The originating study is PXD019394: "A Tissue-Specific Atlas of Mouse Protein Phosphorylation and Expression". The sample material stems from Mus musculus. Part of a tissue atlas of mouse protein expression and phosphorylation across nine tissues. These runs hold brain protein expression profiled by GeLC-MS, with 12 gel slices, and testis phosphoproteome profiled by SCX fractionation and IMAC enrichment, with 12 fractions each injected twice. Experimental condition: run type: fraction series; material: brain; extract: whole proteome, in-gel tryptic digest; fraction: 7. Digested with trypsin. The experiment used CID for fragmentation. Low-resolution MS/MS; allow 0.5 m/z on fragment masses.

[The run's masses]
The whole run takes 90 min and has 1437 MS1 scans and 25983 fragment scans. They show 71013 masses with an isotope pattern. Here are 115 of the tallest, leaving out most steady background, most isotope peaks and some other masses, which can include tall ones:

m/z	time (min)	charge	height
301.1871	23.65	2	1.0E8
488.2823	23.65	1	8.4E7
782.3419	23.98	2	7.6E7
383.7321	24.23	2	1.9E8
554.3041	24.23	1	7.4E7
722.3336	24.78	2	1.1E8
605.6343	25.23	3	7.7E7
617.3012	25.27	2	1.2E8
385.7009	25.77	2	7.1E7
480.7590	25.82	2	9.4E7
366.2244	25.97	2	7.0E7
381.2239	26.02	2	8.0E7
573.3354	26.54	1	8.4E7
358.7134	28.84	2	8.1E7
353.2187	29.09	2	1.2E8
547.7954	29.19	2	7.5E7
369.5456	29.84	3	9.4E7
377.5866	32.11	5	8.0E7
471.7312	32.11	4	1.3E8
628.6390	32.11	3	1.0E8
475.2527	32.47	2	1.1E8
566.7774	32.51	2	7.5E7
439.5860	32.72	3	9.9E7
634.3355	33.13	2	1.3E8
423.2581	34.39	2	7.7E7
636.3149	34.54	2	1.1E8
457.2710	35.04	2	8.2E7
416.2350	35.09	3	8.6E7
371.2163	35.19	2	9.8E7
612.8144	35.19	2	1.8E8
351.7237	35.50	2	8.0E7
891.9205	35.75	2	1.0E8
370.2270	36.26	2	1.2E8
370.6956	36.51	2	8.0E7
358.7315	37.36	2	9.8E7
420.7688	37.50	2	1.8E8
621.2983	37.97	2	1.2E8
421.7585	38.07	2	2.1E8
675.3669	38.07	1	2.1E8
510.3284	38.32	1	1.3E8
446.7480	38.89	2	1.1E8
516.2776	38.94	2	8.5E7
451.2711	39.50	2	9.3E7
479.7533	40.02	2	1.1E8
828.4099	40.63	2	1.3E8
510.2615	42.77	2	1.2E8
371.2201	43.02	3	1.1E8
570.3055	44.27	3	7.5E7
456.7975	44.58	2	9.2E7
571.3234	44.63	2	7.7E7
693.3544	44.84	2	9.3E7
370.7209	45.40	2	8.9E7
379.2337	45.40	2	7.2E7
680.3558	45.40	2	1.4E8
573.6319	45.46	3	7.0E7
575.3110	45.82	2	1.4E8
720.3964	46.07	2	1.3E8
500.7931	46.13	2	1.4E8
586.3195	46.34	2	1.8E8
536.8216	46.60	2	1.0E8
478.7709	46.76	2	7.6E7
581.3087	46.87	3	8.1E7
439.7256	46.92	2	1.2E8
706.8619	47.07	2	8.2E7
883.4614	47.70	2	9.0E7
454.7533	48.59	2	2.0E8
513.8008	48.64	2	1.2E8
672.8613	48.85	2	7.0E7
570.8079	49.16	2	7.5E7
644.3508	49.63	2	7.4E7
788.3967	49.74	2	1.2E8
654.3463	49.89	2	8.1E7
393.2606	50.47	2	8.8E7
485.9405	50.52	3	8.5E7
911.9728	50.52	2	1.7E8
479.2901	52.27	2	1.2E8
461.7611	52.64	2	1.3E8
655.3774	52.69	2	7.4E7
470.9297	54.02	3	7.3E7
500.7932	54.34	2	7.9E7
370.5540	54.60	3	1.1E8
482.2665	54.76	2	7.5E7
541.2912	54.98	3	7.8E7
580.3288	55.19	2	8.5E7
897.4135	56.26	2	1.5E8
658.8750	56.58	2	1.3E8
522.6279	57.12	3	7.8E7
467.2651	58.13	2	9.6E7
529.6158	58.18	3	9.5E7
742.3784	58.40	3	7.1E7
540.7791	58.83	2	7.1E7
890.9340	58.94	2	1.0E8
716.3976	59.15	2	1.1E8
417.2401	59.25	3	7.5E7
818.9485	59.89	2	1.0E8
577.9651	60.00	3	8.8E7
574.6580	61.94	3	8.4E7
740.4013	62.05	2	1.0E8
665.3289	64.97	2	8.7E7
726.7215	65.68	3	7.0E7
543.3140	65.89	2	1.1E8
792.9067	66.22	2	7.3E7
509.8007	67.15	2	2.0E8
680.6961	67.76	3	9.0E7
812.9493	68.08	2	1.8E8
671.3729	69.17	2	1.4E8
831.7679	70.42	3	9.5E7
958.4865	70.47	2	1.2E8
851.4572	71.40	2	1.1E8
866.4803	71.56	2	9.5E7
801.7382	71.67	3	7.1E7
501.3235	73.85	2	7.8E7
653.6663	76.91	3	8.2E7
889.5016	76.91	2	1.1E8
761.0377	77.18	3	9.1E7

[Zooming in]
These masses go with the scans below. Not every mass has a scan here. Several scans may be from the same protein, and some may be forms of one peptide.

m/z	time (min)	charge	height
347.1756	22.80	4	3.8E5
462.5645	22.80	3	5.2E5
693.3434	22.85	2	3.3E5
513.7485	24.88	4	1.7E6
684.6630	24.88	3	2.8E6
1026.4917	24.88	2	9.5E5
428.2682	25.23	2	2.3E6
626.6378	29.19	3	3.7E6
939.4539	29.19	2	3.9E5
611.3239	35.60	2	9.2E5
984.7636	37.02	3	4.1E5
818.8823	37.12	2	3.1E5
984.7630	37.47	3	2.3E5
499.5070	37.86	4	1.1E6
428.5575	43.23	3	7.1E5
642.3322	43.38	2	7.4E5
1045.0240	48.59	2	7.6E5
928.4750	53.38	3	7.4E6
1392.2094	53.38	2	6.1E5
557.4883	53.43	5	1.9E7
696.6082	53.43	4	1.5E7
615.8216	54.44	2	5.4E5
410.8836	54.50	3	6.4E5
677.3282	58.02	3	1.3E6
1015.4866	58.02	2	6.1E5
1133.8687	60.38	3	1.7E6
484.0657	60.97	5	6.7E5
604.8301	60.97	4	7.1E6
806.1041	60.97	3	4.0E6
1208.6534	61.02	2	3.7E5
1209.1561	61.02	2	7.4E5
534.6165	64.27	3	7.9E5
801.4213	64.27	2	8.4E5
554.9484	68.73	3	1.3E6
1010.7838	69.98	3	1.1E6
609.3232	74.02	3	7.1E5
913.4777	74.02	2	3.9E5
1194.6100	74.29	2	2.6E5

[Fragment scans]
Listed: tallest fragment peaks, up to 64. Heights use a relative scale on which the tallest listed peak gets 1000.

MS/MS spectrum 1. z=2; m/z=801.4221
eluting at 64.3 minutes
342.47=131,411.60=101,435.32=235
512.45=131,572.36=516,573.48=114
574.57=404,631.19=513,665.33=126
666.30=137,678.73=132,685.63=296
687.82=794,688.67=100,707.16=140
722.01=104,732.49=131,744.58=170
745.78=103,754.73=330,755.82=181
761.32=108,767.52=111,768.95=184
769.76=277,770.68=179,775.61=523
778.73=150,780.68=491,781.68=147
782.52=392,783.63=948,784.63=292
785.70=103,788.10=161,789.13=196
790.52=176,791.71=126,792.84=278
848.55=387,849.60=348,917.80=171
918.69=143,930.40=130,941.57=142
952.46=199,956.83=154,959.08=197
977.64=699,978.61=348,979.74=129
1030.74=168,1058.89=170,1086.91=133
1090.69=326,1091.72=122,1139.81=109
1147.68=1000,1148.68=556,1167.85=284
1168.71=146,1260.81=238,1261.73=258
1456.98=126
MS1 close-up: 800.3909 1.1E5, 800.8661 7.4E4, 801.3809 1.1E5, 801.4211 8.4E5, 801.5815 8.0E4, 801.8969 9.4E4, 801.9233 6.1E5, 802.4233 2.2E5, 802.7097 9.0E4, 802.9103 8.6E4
Assigned peaks:
y3: 435.32
y4: 572.36
y5: 685.63
y6: 848.55
y7: 977.64
y8: 1090.69
y9: 1147.68
y9++: 574.57
y10: 1260.81
y10++: 631.19
y11++: 687.82
b3: 342.47
b5: 512.45
b7: 754.73
b9: 1030.74
b10: 1167.85
a10: 1139.81
precursor-H2O++: 792.84
y4 iso1: 573.48
b7 iso1: 755.82
y7 iso1: 978.61
y8 iso1: 1091.72
y9 iso1: 1148.68
b10 iso1: 1168.71
Assignment: DIILGLEYLHC(cam)QK - high, 99%
Source protein: Calcium/calmodulin-dependent protein kinase kinase 1 (Camkk1, Q8VBY2)

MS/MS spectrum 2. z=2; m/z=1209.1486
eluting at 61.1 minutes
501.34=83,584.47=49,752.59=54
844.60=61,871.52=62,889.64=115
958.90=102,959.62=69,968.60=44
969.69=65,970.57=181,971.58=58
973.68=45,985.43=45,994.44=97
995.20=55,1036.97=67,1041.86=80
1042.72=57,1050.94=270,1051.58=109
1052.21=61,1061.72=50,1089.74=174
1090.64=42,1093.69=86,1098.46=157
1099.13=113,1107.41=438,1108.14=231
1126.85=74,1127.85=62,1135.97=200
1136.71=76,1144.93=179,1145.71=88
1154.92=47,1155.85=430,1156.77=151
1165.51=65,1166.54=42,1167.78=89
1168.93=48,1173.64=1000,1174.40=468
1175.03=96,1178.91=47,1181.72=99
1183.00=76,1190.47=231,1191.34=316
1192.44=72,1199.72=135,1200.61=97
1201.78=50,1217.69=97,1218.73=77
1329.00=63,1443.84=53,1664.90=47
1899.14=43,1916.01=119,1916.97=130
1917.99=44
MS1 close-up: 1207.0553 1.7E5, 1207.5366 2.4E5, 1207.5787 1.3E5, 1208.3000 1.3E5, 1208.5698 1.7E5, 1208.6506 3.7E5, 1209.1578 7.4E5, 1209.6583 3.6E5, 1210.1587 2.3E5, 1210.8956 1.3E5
Assigned peaks:
y5: 501.34
y8: 844.60
y9: 973.68
y15: 1664.90
b6: 752.59
b7: 889.64
b9: 1089.74
b10: 1217.69
b12: 1443.84
b16: 1916.01
b17++: 994.44
b18++: 1050.94
b19++: 1107.41
b20++: 1135.97
y11-H2O: 1181.72
b7-H2O: 871.52
b8-NH3: 959.62
b16-NH3: 1899.14
a9: 1061.72
b9 iso1: 1090.64
b10 iso1: 1218.73
b16 iso1: 1916.97
Assignment: RPIAQWHSLKPEEEVDALLGK isolated at M+1 - medium, 80%; alternatively RPIAQ(deam)WHSLKPEEEVDALLGK - very low, 20%
Deamidation and a 13C precursor both add about 1 Da.
Source protein: Synaptotagmin-2 (Syt2, P46097)

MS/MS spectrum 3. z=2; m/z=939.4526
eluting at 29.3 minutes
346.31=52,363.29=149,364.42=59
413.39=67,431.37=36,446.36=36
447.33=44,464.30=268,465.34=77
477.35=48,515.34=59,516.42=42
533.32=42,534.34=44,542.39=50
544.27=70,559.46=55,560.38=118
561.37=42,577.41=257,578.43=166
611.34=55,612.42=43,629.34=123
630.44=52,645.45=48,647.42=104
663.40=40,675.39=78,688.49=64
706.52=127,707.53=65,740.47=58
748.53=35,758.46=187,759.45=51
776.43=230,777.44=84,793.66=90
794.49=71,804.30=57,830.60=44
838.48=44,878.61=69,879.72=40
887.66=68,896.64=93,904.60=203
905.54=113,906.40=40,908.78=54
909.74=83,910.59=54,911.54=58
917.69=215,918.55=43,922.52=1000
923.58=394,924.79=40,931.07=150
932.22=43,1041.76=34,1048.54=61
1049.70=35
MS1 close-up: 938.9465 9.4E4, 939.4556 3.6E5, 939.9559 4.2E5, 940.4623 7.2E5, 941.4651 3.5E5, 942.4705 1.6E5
Assigned peaks:
y5: 577.41
y10: 1048.54
b4: 515.34
y5-NH3: 560.38
y5-NH3 iso1: 561.37
y10 iso1: 1049.70
Assignment: TRQEWESAGQQAPHPR - fairly high, 90%
Source protein: Drebrin-like protein (Dbnl, Q62418)

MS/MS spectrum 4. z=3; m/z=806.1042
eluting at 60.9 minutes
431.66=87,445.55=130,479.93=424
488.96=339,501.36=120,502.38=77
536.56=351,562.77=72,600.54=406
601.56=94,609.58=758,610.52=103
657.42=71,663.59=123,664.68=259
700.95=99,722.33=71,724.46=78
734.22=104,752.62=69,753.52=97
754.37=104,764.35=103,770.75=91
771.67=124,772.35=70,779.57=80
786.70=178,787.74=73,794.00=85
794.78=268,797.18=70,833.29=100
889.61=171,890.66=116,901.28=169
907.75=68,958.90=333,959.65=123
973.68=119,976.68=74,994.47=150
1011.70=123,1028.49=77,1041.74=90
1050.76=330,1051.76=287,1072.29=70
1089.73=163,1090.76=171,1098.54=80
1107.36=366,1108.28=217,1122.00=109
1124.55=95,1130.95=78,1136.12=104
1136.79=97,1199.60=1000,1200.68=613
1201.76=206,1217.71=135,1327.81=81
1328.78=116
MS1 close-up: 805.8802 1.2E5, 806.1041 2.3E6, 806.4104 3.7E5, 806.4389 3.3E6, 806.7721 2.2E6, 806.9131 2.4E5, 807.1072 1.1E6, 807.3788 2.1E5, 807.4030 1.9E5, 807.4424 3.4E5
Assigned peaks:
y5: 501.36
y9: 973.68
y11: 1199.60
y11++: 600.54
y12: 1327.81
y12++: 664.68
y14++: 764.35
y15++: 833.29
y20++: 1130.95
y20+++: 754.37
b6: 752.62
b7: 889.61
b7++: 445.55
b8: 976.68
b8++: 488.96
b9: 1089.73
b10: 1217.71
b10++: 609.58
b15++: 901.28
b16++: 958.90
b17++: 994.47
b18++: 1050.76
b18+++: 700.95
b19++: 1107.36
b18-H2O++: 1041.74
a6: 724.46
b7 iso1: 890.66
y11 iso1: 1200.68
Assignment: RPIAQWHSLKPEEEVDALLGK - high, 99%
Source protein: Synaptotagmin-2 (Syt2, P46097)

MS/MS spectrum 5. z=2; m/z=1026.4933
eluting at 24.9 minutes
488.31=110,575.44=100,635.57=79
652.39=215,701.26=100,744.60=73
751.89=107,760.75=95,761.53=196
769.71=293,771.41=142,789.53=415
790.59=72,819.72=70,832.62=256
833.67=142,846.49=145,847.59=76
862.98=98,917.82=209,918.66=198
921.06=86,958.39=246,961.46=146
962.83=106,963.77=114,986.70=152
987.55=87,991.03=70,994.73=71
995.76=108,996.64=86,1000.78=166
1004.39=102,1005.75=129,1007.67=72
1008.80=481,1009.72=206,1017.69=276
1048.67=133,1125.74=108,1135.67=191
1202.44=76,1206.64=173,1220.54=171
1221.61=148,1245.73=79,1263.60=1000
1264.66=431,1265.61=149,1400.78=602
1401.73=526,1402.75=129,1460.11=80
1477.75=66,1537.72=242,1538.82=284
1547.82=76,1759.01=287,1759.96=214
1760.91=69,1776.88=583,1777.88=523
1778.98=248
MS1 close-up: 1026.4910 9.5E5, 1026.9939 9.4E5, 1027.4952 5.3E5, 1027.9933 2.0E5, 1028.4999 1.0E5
Assigned peaks:
y4: 488.31
y5: 575.44
y8: 832.62
y9: 961.46
y10: 1048.67
y11: 1135.67
y12: 1206.64
y13: 1263.60
y14: 1400.78
y14++: 701.26
y15: 1537.72
y15++: 769.71
b6: 652.39
b7: 789.53
b8: 846.49
b10: 1004.39
b12: 1220.54
b15: 1477.75
b18: 1776.88
y13-H2O: 1245.73
b6-NH3: 635.57
b7-H2O: 771.41
b12-H2O: 1202.44
b16-NH3: 1547.82
b18-H2O: 1759.01
a7: 761.53
precursor-H2O++: 1017.69
b7 iso1: 790.59
y8 iso1: 833.67
b8 iso1: 847.59
b12 iso1: 1221.61
y13 iso1: 1264.66
y14 iso1: 1401.73
y15 iso1: 1538.82
b18-H2O iso1: 1759.96
b18 iso1: 1777.88
Assignment: LSQSVHHGASSEGSLSPDTR - high, 99%
Source protein: Actin-binding protein WASF3 (Wasf3, Q8VHI6)

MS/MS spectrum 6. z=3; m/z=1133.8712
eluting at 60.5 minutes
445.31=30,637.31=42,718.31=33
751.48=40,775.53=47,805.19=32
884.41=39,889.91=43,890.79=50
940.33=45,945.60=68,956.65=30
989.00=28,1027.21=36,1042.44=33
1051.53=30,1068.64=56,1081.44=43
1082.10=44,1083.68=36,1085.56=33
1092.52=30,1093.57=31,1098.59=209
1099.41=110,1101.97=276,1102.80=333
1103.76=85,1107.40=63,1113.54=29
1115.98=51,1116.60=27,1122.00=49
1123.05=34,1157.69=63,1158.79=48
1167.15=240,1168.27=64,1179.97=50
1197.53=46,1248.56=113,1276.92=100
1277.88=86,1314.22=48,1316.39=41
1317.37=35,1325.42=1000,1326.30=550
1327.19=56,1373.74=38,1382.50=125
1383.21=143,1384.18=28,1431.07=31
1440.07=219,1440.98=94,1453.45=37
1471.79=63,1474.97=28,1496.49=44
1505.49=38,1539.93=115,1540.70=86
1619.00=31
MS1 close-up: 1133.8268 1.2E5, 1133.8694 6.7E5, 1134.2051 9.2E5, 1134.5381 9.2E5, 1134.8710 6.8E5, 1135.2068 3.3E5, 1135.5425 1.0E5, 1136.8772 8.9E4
Assigned peaks:
y4: 445.31
y7: 718.31
y8: 775.53
y10: 945.60
y16: 1471.79
y17++: 805.19
y23++: 1101.97
y25++: 1248.56
y26++: 1276.92
y27++: 1325.42
y28++: 1382.50
y29++: 1440.07
y30++: 1496.49
y31++: 1539.93
b5: 637.31
b6: 751.48
b9: 1068.64
b10: 1197.53
b9-NH3: 1051.53
Assignment: C(pam)FSIDNPGYEPEVVAVHPGGDTVAVGGTDGNVR - medium, 70%
Source protein: WD repeat-containing protein 1 (Wdr1, O88342), if the peptide is right

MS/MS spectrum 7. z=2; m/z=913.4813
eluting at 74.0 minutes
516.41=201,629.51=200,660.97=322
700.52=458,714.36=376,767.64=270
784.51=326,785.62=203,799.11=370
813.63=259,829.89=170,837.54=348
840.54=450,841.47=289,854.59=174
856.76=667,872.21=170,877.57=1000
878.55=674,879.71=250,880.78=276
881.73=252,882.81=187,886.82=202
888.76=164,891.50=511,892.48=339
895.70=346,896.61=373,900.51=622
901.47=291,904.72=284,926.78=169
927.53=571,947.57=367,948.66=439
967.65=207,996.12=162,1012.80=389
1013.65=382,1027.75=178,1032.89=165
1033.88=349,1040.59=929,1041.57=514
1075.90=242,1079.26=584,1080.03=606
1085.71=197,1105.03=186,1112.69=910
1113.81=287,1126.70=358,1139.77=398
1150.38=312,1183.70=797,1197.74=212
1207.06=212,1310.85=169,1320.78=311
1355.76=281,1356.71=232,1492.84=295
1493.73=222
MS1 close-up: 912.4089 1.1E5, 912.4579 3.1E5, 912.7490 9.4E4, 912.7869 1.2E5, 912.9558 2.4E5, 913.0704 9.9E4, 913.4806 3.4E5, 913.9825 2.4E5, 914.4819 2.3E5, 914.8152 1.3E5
Assigned peaks:
y4: 516.41
y5: 629.51
y6: 700.52
y7: 813.63
y8: 926.78
y10: 1112.69
y11: 1183.70
y12: 1320.78
y12++: 660.97
y14++: 799.11
y15++: 856.76
b6: 714.36
b8: 900.51
b10: 1126.70
b11: 1197.74
b12: 1310.85
precursor-H2O++: 904.72
b8 iso1: 901.47
y10 iso1: 1113.81
Assignment: NDLYHAGELLALLNNR - high, 99%
Source protein: Acid-sensing ion channel 1 (Asic1, Q6NXK8)

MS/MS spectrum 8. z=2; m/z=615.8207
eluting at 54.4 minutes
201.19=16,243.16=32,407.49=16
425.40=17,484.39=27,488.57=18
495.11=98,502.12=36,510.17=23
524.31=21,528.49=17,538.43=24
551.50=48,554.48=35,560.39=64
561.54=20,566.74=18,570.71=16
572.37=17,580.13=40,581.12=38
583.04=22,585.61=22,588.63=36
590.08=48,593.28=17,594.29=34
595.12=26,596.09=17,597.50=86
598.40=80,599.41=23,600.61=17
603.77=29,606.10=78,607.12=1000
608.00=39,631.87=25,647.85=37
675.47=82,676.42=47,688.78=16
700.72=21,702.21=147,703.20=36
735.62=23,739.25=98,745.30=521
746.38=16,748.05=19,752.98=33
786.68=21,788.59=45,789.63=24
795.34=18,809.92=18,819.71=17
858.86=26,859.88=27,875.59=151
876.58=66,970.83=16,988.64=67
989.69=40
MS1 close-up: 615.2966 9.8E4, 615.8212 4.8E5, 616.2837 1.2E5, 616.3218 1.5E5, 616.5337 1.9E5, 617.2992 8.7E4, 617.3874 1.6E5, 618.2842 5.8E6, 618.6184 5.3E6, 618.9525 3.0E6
Assigned peaks:
y4: 560.39
y5: 675.47
y6: 788.59
y7: 875.59
y8: 988.64
y8++: 495.11
y9++: 551.50
b2: 243.16
b5-H2O: 538.43
precursor-H2O++: 607.12
y4 iso1: 561.54
y5 iso1: 676.42
y6 iso1: 789.63
y7 iso1: 876.58
y8 iso1: 989.69
Assignment: ELLSLDFHEK - high, 99%
Source protein: Prolyl 3-hydroxylase OGFOD1 (Ogfod1, Q3U0K8)

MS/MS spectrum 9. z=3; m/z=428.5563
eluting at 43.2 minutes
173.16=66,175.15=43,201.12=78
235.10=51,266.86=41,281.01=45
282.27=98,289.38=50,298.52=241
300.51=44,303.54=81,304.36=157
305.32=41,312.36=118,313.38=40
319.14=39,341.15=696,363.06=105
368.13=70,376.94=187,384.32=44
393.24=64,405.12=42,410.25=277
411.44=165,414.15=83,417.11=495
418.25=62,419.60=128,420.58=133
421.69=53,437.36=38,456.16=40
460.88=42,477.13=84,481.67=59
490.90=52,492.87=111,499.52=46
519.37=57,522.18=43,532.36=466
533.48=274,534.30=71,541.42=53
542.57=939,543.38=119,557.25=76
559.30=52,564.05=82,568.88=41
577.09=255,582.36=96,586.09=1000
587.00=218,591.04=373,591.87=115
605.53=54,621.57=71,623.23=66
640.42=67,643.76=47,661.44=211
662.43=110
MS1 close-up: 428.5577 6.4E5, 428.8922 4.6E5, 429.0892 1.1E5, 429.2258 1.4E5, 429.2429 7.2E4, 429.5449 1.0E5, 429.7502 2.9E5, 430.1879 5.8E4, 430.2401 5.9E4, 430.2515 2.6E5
Assigned peaks:
y1: 175.15
y2: 304.36
y3: 417.11
y4: 532.36
y5: 661.44
y8++: 492.87
y9++: 542.57
y10++: 586.09
b2: 201.12
b4: 437.36
b6++: 312.36
b7++: 376.94
b3-H2O: 282.27
y3 iso1: 418.25
y5 iso1: 662.43
Assignment: LSVHSVEDLER - high, 99%
Source protein: Golgi-associated PDZ and coiled-coil motif-containing protein (Gopc, Q8BH60)

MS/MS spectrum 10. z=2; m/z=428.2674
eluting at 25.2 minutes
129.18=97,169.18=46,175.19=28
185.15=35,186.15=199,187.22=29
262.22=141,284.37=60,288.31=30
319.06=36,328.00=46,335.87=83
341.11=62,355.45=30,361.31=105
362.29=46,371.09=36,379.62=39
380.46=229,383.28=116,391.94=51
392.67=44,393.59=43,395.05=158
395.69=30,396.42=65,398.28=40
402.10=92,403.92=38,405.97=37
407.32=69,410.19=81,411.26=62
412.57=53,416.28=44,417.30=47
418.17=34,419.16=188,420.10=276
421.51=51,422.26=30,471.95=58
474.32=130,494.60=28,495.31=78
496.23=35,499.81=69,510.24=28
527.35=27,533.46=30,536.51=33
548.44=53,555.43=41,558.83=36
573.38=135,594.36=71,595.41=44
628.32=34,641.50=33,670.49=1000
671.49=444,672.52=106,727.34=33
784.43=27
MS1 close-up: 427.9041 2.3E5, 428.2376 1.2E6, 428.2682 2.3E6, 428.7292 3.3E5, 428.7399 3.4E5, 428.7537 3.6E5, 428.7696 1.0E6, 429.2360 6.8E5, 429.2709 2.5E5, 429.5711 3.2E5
Assigned peaks:
y2: 262.22
y3: 361.31
y4: 474.32
y6: 628.32
b5: 495.31
b6: 594.36
y1-H2O: 129.18
precursor-H2O++: 419.16
precursor-NH3++: 420.10
b5 iso1: 496.23
Assignment: KVGPLVDK - fairly high, 85%
Source protein: Teneurin-2 (Tenm2, Q9WTS5)

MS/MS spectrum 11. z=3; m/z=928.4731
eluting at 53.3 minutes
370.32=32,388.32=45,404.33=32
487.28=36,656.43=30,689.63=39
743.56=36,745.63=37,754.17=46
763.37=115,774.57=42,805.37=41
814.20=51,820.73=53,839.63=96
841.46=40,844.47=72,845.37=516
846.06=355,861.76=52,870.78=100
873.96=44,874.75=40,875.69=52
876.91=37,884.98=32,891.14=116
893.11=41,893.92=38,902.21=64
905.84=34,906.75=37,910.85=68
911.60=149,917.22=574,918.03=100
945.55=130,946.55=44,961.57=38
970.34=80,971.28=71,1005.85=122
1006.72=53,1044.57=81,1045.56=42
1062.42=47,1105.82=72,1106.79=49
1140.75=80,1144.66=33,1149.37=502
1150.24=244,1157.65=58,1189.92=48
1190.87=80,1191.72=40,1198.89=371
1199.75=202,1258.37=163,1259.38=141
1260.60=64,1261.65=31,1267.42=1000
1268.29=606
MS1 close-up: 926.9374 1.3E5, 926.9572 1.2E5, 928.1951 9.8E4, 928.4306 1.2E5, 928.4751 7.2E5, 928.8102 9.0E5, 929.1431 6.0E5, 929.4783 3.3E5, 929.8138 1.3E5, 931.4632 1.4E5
Assigned peaks:
y4: 404.33
y6: 656.43
y8: 844.47
y9: 945.55
y10: 1044.57
y11: 1157.65
y18++: 1005.85
y20++: 1105.82
y21++: 1149.37
y22++: 1198.89
y23++: 1267.42
y24+++: 891.14
b3: 388.32
b4: 487.28
b7: 774.57
b10: 1144.66
b15++: 870.78
b21++: 1190.87
b13++ or y14++: 763.37
b8 or y23+++: 845.37
y23-H2O++ or y12: 1258.37
y9 iso1: 946.55
y10 iso1: 1045.56
Assignment: LHHVSSLAWLDEHTLVTTSHDASVK - high, 99%
Source protein: WD repeat-containing protein 1 (Wdr1, O88342)

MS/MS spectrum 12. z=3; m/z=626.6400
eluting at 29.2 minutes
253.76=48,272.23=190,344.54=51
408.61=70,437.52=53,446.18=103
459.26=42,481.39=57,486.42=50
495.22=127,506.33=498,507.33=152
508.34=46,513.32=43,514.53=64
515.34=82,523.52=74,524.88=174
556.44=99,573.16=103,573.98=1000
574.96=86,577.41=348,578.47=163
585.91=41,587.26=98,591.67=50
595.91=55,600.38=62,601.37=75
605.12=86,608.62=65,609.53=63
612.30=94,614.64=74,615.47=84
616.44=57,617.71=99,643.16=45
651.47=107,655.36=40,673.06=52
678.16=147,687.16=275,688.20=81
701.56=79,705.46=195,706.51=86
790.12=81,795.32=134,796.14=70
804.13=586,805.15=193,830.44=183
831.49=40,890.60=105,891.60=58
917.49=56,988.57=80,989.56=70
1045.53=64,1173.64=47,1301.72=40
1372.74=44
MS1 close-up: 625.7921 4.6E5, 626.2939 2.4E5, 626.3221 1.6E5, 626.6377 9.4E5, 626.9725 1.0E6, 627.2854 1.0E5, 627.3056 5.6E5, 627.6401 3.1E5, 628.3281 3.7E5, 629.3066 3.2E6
Assigned peaks:
y2: 272.23
y4: 506.33
y4++: 253.76
y5: 577.41
y6: 705.46
y8: 890.60
y8++: 446.18
y9++: 481.39
y10++: 524.88
b4: 515.34
b6: 830.44
b7: 917.49
b7++: 459.26
b8: 988.57
b8++: 495.22
b9: 1045.53
b9++: 523.52
b10: 1173.64
b11: 1301.72
b11++: 651.47
b12: 1372.74
b12++: 687.16
b14++: 804.13
b12-H2O++: 678.16
b10++ or y15-H2O+++: 587.26
y4 iso1: 507.33
y5 iso1: 578.47
y6 iso1: 706.51
b6 iso1: 831.49
y8 iso1: 891.60
Assignment: TRQEWESAGQQAPHPR - high, 99%
Source protein: Drebrin-like protein (Dbnl, Q62418)

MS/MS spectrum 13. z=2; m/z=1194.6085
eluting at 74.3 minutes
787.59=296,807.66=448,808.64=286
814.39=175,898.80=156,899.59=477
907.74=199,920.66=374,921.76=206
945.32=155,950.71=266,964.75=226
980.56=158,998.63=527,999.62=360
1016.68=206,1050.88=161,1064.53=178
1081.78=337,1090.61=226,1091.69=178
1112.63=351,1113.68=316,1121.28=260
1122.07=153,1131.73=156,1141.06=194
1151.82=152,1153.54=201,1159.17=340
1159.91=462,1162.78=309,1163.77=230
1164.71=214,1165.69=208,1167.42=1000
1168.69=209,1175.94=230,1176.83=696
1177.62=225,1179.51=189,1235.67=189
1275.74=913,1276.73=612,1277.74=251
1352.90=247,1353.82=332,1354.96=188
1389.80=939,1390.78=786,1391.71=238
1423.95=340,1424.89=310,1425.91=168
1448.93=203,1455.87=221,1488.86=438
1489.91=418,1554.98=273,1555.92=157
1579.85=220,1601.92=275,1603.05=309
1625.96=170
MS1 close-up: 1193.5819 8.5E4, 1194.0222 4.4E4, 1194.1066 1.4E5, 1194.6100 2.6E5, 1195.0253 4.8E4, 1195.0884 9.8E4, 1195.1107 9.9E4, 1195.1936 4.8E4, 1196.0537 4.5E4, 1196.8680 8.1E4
Assigned peaks:
y11: 1275.74
y12: 1389.80
y13: 1488.86
y14: 1601.92
b8: 899.59
b9: 998.63
b10: 1112.63
b9-H2O: 980.56
b9 iso1: 999.62
y11 iso1: 1276.73
y12 iso1: 1390.78
y13 iso1: 1489.91
y14 iso1: 1603.05
Assignment: GEDEELLIVNPENNSLALVYR isolated at M+1 - low, 45%; alternatively GEDEELLIVNPENN(deam)SLALVYR - very low, 20%; alternatively GEDEELLIVNPEN(deam)NSLALVYR - very low, 15%
Deamidation and a 13C precursor both add about 1 Da.
Source protein: Prolyl 3-hydroxylase OGFOD1 (Ogfod1, Q3U0K8), if the peptide is right

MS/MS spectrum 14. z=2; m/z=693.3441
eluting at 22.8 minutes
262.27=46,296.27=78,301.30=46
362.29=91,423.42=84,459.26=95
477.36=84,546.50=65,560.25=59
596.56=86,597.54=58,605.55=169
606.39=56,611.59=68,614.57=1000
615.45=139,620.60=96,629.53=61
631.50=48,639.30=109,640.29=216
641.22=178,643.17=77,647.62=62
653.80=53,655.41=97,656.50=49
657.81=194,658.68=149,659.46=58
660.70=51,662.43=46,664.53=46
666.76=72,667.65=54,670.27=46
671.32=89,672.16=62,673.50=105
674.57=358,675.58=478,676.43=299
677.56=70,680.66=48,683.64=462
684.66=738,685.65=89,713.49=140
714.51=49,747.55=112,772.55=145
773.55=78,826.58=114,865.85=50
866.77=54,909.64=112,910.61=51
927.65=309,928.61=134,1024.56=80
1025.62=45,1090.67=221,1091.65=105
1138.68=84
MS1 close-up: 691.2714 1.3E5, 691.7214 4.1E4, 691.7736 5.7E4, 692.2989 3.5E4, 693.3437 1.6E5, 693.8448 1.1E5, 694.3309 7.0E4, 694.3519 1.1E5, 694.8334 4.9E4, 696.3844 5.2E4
Assigned peaks:
y3: 362.29
y4: 477.36
y6: 713.49
y7: 826.58
y8: 927.65
y9: 1090.67
y11++: 643.17
b3: 296.27
b4: 459.26
b5: 560.25
b6: 673.50
b7: 772.55
b8: 909.64
b9: 1024.56
b10: 1138.68
b11++: 620.60
y10-H2O++: 605.55
b6-H2O: 655.41
y5 or y10++: 614.57
precursor-H2O++: 684.66
b6-H2O iso1: 656.50
y6 iso1: 714.51
b7 iso1: 773.55
y8 iso1: 928.61
b9 iso1: 1025.62
y9 iso1: 1091.65
Assignment: TGHYTLVHDNTK - high, 99%
Source protein: Prolyl 3-hydroxylase OGFOD1 (Ogfod1, Q3U0K8)

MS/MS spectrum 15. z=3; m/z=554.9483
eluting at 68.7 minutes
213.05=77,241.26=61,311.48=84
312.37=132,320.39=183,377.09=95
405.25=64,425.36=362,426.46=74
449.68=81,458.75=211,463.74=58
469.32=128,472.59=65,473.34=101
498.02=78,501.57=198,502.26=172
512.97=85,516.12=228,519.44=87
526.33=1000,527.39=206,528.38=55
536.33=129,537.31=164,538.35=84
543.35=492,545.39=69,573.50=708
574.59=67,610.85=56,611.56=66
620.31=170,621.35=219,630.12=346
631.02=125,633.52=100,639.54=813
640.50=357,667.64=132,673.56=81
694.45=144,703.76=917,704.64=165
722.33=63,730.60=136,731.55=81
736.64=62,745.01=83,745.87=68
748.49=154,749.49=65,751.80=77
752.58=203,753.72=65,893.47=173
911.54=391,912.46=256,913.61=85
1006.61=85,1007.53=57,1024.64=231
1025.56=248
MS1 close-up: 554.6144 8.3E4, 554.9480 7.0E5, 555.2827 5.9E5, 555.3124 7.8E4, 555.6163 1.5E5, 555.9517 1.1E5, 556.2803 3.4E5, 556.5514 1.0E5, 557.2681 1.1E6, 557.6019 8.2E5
Assigned peaks:
y2: 312.37
y3: 425.36
y4: 526.33
y5: 639.54
y5++: 320.39
y6: 752.58
y6++: 377.09
y7++: 458.75
y8++: 516.12
y9++: 573.50
y10++: 630.12
y11++: 703.76
b3: 405.25
b5: 633.52
b6: 748.49
b7: 911.54
b8: 1024.64
b8++: 512.97
b12++: 745.01
b7-H2O: 893.47
b8-H2O: 1006.61
b10-H2O++: 610.85
b11-H2O++: 667.64
y3 iso1: 426.46
y4 iso1: 527.39
y5 iso1: 640.50
b6 iso1: 749.49
y6 iso1: 753.72
b7 iso1: 912.46
b8-H2O iso1: 1007.53
Assignment: C(cam)PFIDDYILTLHR - high, 99%
Source protein: Calcium/calmodulin-dependent protein kinase kinase 1 (Camkk1, Q8VBY2)

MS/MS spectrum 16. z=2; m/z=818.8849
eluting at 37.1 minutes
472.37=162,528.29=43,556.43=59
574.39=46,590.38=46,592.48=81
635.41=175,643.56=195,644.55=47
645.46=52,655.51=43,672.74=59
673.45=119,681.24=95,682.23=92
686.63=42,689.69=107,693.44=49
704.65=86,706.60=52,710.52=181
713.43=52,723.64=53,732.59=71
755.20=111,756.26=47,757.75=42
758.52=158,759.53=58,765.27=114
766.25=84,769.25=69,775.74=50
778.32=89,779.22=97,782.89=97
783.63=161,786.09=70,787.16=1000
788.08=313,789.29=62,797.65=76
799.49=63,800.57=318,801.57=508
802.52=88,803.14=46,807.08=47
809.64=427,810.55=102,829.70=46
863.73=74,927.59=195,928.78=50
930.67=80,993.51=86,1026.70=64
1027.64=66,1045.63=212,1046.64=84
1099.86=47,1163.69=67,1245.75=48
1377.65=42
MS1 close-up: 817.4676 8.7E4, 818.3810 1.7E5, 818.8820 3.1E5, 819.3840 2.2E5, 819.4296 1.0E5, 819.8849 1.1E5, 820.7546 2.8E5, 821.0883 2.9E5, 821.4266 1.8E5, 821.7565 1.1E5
Assigned peaks:
y5: 592.48
y8: 927.59
y9: 1026.70
y10: 1163.69
y13++: 755.20
b7: 710.52
b8: 797.65
b10: 1045.63
b13: 1377.65
b13++: 689.69
b7-NH3: 693.44
b10-H2O: 1027.64
precursor-H2O++: 809.64
y8 iso1: 928.78
b10 iso1: 1046.64
Assignment: GAC(cam)ANHVSTM(ox)ANFLK - low, 50%
Source protein: Drebrin-like protein (Dbnl, Q62418), if the peptide is right

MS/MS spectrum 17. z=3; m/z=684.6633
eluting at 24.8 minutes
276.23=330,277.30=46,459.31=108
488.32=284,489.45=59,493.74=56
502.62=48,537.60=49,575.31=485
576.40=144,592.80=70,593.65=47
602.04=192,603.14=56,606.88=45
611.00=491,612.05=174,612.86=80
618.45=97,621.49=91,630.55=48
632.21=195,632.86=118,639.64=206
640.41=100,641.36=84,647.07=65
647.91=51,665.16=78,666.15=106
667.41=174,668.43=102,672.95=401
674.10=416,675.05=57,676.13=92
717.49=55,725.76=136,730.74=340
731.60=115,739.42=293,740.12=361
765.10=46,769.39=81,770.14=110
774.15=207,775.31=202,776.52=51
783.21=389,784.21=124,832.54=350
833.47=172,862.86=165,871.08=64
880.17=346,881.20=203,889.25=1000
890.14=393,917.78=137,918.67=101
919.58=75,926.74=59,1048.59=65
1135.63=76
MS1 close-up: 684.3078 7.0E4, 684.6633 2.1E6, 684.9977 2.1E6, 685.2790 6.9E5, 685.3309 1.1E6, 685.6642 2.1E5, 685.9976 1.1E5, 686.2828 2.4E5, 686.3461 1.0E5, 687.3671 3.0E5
The same neutral mass as scan 5, in a different charge state and at about the same time. The peaks in common include that scan's y4, y5, y8, y10, y11 and y15++.
Assigned peaks:
y2: 276.23
y4: 488.32
y5: 575.31
y8: 832.54
y10: 1048.59
y11: 1135.63
y13++: 632.21
y15++: 769.39
y17++: 862.86
y18++: 926.74
b9++: 459.31
b12++: 611.00
b13++: 639.64
b15++: 739.42
b16++: 783.21
b18++: 889.25
b12-H2O++: 602.04
b14-H2O++: 674.10
b16-H2O++: 774.15
b18-H2O++: 880.17
y4 iso1: 489.45
y5 iso1: 576.40
y8 iso1: 833.47
Assignment: LSQSVHHGASSEGSLSPDTR - high, 99%
Source protein: Actin-binding protein WASF3 (Wasf3, Q8VHI6)

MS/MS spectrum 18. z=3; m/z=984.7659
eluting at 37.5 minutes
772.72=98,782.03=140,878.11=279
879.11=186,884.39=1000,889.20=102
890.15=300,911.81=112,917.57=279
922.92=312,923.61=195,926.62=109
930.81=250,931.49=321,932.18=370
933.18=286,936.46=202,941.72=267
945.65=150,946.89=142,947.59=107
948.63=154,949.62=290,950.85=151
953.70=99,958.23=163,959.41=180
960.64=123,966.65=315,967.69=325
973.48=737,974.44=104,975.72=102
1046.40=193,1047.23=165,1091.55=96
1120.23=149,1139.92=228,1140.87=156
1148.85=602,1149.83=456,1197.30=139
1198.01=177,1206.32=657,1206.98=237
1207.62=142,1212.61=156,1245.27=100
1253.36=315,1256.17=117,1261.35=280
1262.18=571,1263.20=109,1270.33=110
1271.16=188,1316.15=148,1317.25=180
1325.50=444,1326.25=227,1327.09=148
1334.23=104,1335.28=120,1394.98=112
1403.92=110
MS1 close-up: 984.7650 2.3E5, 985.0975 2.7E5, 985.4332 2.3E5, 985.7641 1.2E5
Assigned peaks:
y12: 1253.36
y15++: 782.03
y20++: 1046.40
y22++: 1148.85
y23++: 1206.32
y24++: 1270.33
y25++: 1334.23
y26+++: 922.92
b20++: 1091.55
b24++: 1256.17
b27++: 1403.92
y21++ or b21++: 1120.23
Assignment: DAVQQDGFNSLNTAHTTEN(deam)HGTGNHSAQ - low, 40%; alternatively DAVQQDGFNSLNTAHTTENHGTGN(deam)HSAQ - very low, 30%; alternatively DAVQQDGFNSLN(deam)TAHTTENHGTGNHSAQ - very low, 10%; alternatively DAVQQDGFN(deam)SLNTAHTTENHGTGNHSAQ - very low, 5%
Positional isomers that this scan does not fully resolve.
Source protein: Serine/threonine-protein phosphatase 2B catalytic subunit beta isoform (Ppp3cb, P48453)

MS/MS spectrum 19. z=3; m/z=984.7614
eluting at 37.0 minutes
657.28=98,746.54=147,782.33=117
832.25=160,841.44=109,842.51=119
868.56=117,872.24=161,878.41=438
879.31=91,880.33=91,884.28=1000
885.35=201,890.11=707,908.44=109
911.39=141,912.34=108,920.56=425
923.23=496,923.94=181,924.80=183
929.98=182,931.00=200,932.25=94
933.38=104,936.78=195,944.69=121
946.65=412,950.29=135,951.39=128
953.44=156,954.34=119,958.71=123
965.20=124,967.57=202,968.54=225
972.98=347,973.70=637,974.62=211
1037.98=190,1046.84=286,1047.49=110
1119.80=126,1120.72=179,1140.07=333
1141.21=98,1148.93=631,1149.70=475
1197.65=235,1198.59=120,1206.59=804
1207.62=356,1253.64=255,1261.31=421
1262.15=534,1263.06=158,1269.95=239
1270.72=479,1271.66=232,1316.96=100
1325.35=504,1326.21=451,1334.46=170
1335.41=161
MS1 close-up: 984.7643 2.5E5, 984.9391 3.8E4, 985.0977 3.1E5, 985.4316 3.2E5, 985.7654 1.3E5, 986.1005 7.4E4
Assigned peaks:
y9: 908.44
y12: 1253.64
y14++: 746.54
y20++: 1046.84
y22++: 1148.93
y24++: 1269.95
y25++: 1334.46
b6: 657.28
Assignment: DAVQQDGFNSLNTAHTTEN(deam)HGTGNHSAQ - very low, 35%; alternatively DAVQQDGFNSLNTAHTTENHGTGN(deam)HSAQ - very low, 25%; alternatively DAVQQDGFNSLNTAHTTENHGTGNHSAQ(deam) - very low, 15%
Positional isomers that this scan does not fully resolve.
Source protein: Serine/threonine-protein phosphatase 2B catalytic subunit beta isoform (Ppp3cb, P48453), if the peptide is right

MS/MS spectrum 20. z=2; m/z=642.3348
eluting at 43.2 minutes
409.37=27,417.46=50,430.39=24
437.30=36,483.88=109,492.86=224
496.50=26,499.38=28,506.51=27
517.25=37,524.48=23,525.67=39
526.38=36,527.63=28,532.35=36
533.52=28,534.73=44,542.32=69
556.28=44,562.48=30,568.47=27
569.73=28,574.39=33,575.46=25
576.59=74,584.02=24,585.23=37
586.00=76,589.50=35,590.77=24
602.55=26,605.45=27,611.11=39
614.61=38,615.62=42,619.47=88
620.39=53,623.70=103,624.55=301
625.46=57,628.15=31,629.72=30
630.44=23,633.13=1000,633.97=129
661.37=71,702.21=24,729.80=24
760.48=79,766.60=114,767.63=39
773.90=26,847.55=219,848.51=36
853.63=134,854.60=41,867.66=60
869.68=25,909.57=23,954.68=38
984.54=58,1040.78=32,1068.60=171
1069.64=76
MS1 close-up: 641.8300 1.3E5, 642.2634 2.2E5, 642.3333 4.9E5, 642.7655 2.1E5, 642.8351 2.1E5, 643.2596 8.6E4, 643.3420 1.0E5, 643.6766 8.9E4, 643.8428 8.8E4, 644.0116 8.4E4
The same neutral mass as scan 9, at another charge and at about the same time. Recurring here: that scan's b4, y3, y4, y5 and y8++.
Assigned peaks:
y3: 417.46
y4: 532.35
y5: 661.37
y6: 760.48
y7: 847.55
y8: 984.54
y8++: 492.86
b4: 437.30
b5: 524.48
b6: 623.70
b8: 867.66
y8-H2O++: 483.88
b6-H2O: 605.45
a4: 409.37
precursor-H2O++: 633.13
y7 iso1: 848.51
Assignment: LSVHSVEDLER - high, 99%
Source protein: Golgi-associated PDZ and coiled-coil motif-containing protein (Gopc, Q8BH60)

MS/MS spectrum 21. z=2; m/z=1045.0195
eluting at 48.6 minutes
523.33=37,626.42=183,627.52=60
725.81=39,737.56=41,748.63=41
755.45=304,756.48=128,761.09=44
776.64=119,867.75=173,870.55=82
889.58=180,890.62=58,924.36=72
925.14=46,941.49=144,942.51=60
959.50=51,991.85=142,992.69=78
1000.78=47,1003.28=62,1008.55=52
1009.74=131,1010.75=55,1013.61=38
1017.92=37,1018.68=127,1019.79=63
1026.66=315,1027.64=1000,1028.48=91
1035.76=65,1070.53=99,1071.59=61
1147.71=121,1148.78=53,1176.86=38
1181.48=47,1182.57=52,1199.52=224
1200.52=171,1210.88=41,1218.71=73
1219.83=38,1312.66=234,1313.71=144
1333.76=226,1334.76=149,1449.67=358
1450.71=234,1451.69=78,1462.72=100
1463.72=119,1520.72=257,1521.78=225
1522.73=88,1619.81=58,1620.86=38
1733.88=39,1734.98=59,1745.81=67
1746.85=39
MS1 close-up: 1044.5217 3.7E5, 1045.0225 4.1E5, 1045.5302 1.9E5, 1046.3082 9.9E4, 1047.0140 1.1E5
Assigned peaks:
y6: 626.42
y7: 755.45
y8: 870.55
y9: 941.49
y10: 1070.53
y11: 1199.52
y12: 1312.66
y13: 1449.67
y14: 1520.72
y14++: 761.09
y15: 1619.81
y16: 1733.88
y16++: 867.75
y18++: 959.50
b8: 776.64
b9: 889.58
b10: 1018.68
b11: 1147.71
b12: 1218.71
b13: 1333.76
b14: 1462.72
b17: 1745.81
y7-H2O: 737.56
y11-H2O: 1181.48
y11-NH3: 1182.57
a8: 748.63
precursor-H2O++: 1035.76
y6 iso1: 627.52
y7 iso1: 756.48
b9 iso1: 890.62
y9 iso1: 942.51
b10 iso1: 1019.79
y10 iso1: 1071.59
b11 iso1: 1148.78
y11 iso1: 1200.52
b12 iso1: 1219.83
y12 iso1: 1313.71
b13 iso1: 1334.76
y13 iso1: 1450.71
y14 iso1: 1521.78
y15 iso1: 1620.86
b17 iso1: 1746.85
Assignment: VAAINVAHLEEADEGPEPAR isolated at M+1 - high, 99%
Source protein: Calcium/calmodulin-dependent protein kinase kinase 1 (Camkk1, Q8VBY2)

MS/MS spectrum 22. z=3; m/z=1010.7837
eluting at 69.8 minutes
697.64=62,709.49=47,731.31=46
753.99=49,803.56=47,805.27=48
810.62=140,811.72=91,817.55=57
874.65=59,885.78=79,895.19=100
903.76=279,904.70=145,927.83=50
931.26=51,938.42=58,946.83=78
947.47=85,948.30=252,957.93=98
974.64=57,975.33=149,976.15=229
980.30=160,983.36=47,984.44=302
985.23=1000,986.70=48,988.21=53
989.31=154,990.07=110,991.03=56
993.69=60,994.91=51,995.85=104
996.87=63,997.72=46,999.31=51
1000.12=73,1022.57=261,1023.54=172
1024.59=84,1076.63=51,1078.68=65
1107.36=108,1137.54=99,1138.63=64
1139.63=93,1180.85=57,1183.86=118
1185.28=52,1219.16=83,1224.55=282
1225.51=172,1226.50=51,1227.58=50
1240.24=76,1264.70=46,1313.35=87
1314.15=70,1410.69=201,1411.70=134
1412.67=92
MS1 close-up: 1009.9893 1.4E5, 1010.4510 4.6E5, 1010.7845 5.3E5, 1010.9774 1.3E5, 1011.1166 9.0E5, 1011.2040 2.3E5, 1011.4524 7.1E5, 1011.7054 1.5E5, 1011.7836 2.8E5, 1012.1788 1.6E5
Assigned peaks:
y6: 709.49
y9: 1022.57
y10: 1137.54
y11: 1224.55
y12: 1410.69
y18++: 1078.68
y19++: 1107.36
y20++: 1180.85
y22++: 1264.70
y23++: 1313.35
b7: 817.55
b8: 874.65
b14++: 810.62
b15++: 903.76
y9 iso1: 1023.54
y10 iso1: 1138.63
y11 iso1: 1225.51
y12 iso1: 1411.70
Assignment: FKEPPAFGPM(ox)C(cam)DLLWSDPSEDFGNEK isolated at M+1 - fairly high, 85%
Source protein: Serine/threonine-protein phosphatase 2B catalytic subunit beta isoform (Ppp3cb, P48453)

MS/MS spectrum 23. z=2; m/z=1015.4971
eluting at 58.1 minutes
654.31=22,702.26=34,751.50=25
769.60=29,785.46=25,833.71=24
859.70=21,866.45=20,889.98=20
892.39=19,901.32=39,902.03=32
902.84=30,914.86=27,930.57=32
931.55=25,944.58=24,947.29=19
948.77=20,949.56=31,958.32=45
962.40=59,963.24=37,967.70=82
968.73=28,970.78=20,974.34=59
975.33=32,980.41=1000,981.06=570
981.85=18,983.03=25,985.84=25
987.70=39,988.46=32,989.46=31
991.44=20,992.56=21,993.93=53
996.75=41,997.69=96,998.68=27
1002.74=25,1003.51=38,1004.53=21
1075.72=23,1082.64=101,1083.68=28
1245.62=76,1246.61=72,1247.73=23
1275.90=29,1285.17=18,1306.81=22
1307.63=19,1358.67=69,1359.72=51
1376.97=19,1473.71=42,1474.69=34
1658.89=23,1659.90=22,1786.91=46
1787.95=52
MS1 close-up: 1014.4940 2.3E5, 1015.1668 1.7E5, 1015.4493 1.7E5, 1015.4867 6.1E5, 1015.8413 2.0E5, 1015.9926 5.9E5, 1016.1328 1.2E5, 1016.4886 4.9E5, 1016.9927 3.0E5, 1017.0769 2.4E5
Assigned peaks:
y6: 751.50
y7: 866.45
y8: 967.70
y9: 1082.64
y10: 1245.62
y11: 1358.67
y12: 1473.71
b8: 785.46
b15: 1658.89
b16: 1786.91
y8-H2O: 949.56
b7-H2O: 654.31
b9-H2O: 930.57
y8 iso1: 968.73
y9 iso1: 1083.68
y10 iso1: 1246.61
y11 iso1: 1359.72
y12 iso1: 1474.69
b15 iso1: 1659.90
b16 iso1: 1787.95
Assignment: DLGGTLDLYDTDEHLQPK - fairly high, 90%
Source protein: Prolyl 3-hydroxylase OGFOD1 (Ogfod1, Q3U0K8)

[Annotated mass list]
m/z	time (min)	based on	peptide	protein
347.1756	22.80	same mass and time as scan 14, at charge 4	TGHYTLVHDNTK	Ogfod1
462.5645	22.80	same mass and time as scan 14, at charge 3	TGHYTLVHDNTK	Ogfod1
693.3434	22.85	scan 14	TGHYTLVHDNTK	Ogfod1
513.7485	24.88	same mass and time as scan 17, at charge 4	LSQSVHHGASSEGSLSPDTR	Wasf3
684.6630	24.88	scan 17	LSQSVHHGASSEGSLSPDTR	Wasf3
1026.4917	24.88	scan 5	LSQSVHHGASSEGSLSPDTR	Wasf3
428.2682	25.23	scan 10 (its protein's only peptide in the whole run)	KVGPLVDK	Tenm2 (rests on one peptide)
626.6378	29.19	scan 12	TRQEWESAGQQAPHPR	Dbnl
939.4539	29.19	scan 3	TRQEWESAGQQAPHPR	Dbnl
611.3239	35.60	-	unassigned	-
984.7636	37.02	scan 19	DAVQQDGFNSLNTAHTTEN(deam)HGTGNHSAQ (only a guess)	Ppp3cb, if the peptide is right
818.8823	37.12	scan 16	GAC(cam)ANHVSTM(ox)ANFLK (only a guess)	Dbnl, if the peptide is right
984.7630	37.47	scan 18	DAVQQDGFNSLNTAHTTEN(deam)HGTGNHSAQ (site uncertain)	Ppp3cb
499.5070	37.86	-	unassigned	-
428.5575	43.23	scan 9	LSVHSVEDLER	Gopc
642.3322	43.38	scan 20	LSVHSVEDLER	Gopc
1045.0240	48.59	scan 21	VAAINVAHLEEADEGPEPAR isolated at M+1	Camkk1
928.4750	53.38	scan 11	LHHVSSLAWLDEHTLVTTSHDASVK	Wdr1
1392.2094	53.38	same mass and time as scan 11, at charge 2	LHHVSSLAWLDEHTLVTTSHDASVK	Wdr1
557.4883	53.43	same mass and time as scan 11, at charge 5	LHHVSSLAWLDEHTLVTTSHDASVK	Wdr1
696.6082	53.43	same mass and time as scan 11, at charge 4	LHHVSSLAWLDEHTLVTTSHDASVK	Wdr1
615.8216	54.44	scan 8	ELLSLDFHEK	Ogfod1
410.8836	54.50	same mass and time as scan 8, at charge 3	ELLSLDFHEK	Ogfod1
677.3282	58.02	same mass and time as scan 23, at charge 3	DLGGTLDLYDTDEHLQPK	Ogfod1
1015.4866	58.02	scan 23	DLGGTLDLYDTDEHLQPK	Ogfod1
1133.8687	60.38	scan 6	C(pam)FSIDNPGYEPEVVAVHPGGDTVAVGGTDGNVR (uncertain)	Wdr1, if the peptide is right
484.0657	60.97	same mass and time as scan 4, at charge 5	RPIAQWHSLKPEEEVDALLGK	Syt2
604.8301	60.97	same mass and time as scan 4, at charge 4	RPIAQWHSLKPEEEVDALLGK	Syt2
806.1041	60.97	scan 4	RPIAQWHSLKPEEEVDALLGK	Syt2
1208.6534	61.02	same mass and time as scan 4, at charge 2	RPIAQWHSLKPEEEVDALLGK	Syt2
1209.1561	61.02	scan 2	RPIAQWHSLKPEEEVDALLGK isolated at M+1 (uncertain)	Syt2
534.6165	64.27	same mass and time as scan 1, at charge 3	DIILGLEYLHC(cam)QK	Camkk1
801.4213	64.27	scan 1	DIILGLEYLHC(cam)QK	Camkk1
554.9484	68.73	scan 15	C(cam)PFIDDYILTLHR	Camkk1
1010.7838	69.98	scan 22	FKEPPAFGPM(ox)C(cam)DLLWSDPSEDFGNEK isolated at M+1	Ppp3cb
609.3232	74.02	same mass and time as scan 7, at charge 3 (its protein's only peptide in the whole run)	NDLYHAGELLALLNNR	Asic1 (rests on one peptide)
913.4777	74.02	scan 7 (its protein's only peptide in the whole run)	NDLYHAGELLALLNNR	Asic1 (rests on one peptide)
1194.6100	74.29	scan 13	GEDEELLIVNPENNSLALVYR isolated at M+1 (only a guess)	Ogfod1, if the peptide is right

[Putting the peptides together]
- Scans 1, 15 and 21: 3 peptides of Calcium/calmodulin-dependent protein kinase kinase 1 (Camkk1, Q8VBY2). These scans cover residues 20-39, 258-270 and 351-363 of its 505 residues.
- Scans 8, 14 and 23: 3 peptides of Prolyl 3-hydroxylase OGFOD1 (Ogfod1, Q3U0K8). These scans cover residues 82-91, 177-194 and 447-458 of its 545 residues. Scan 13 may belong here too.
- Scans 18 and 22: 2 peptides of Serine/threonine-protein phosphatase 2B catalytic subunit beta isoform (Ppp3cb, P48453). These scans cover residues 227-252 and 498-525 of its 525 residues. Scan 19 may belong here too.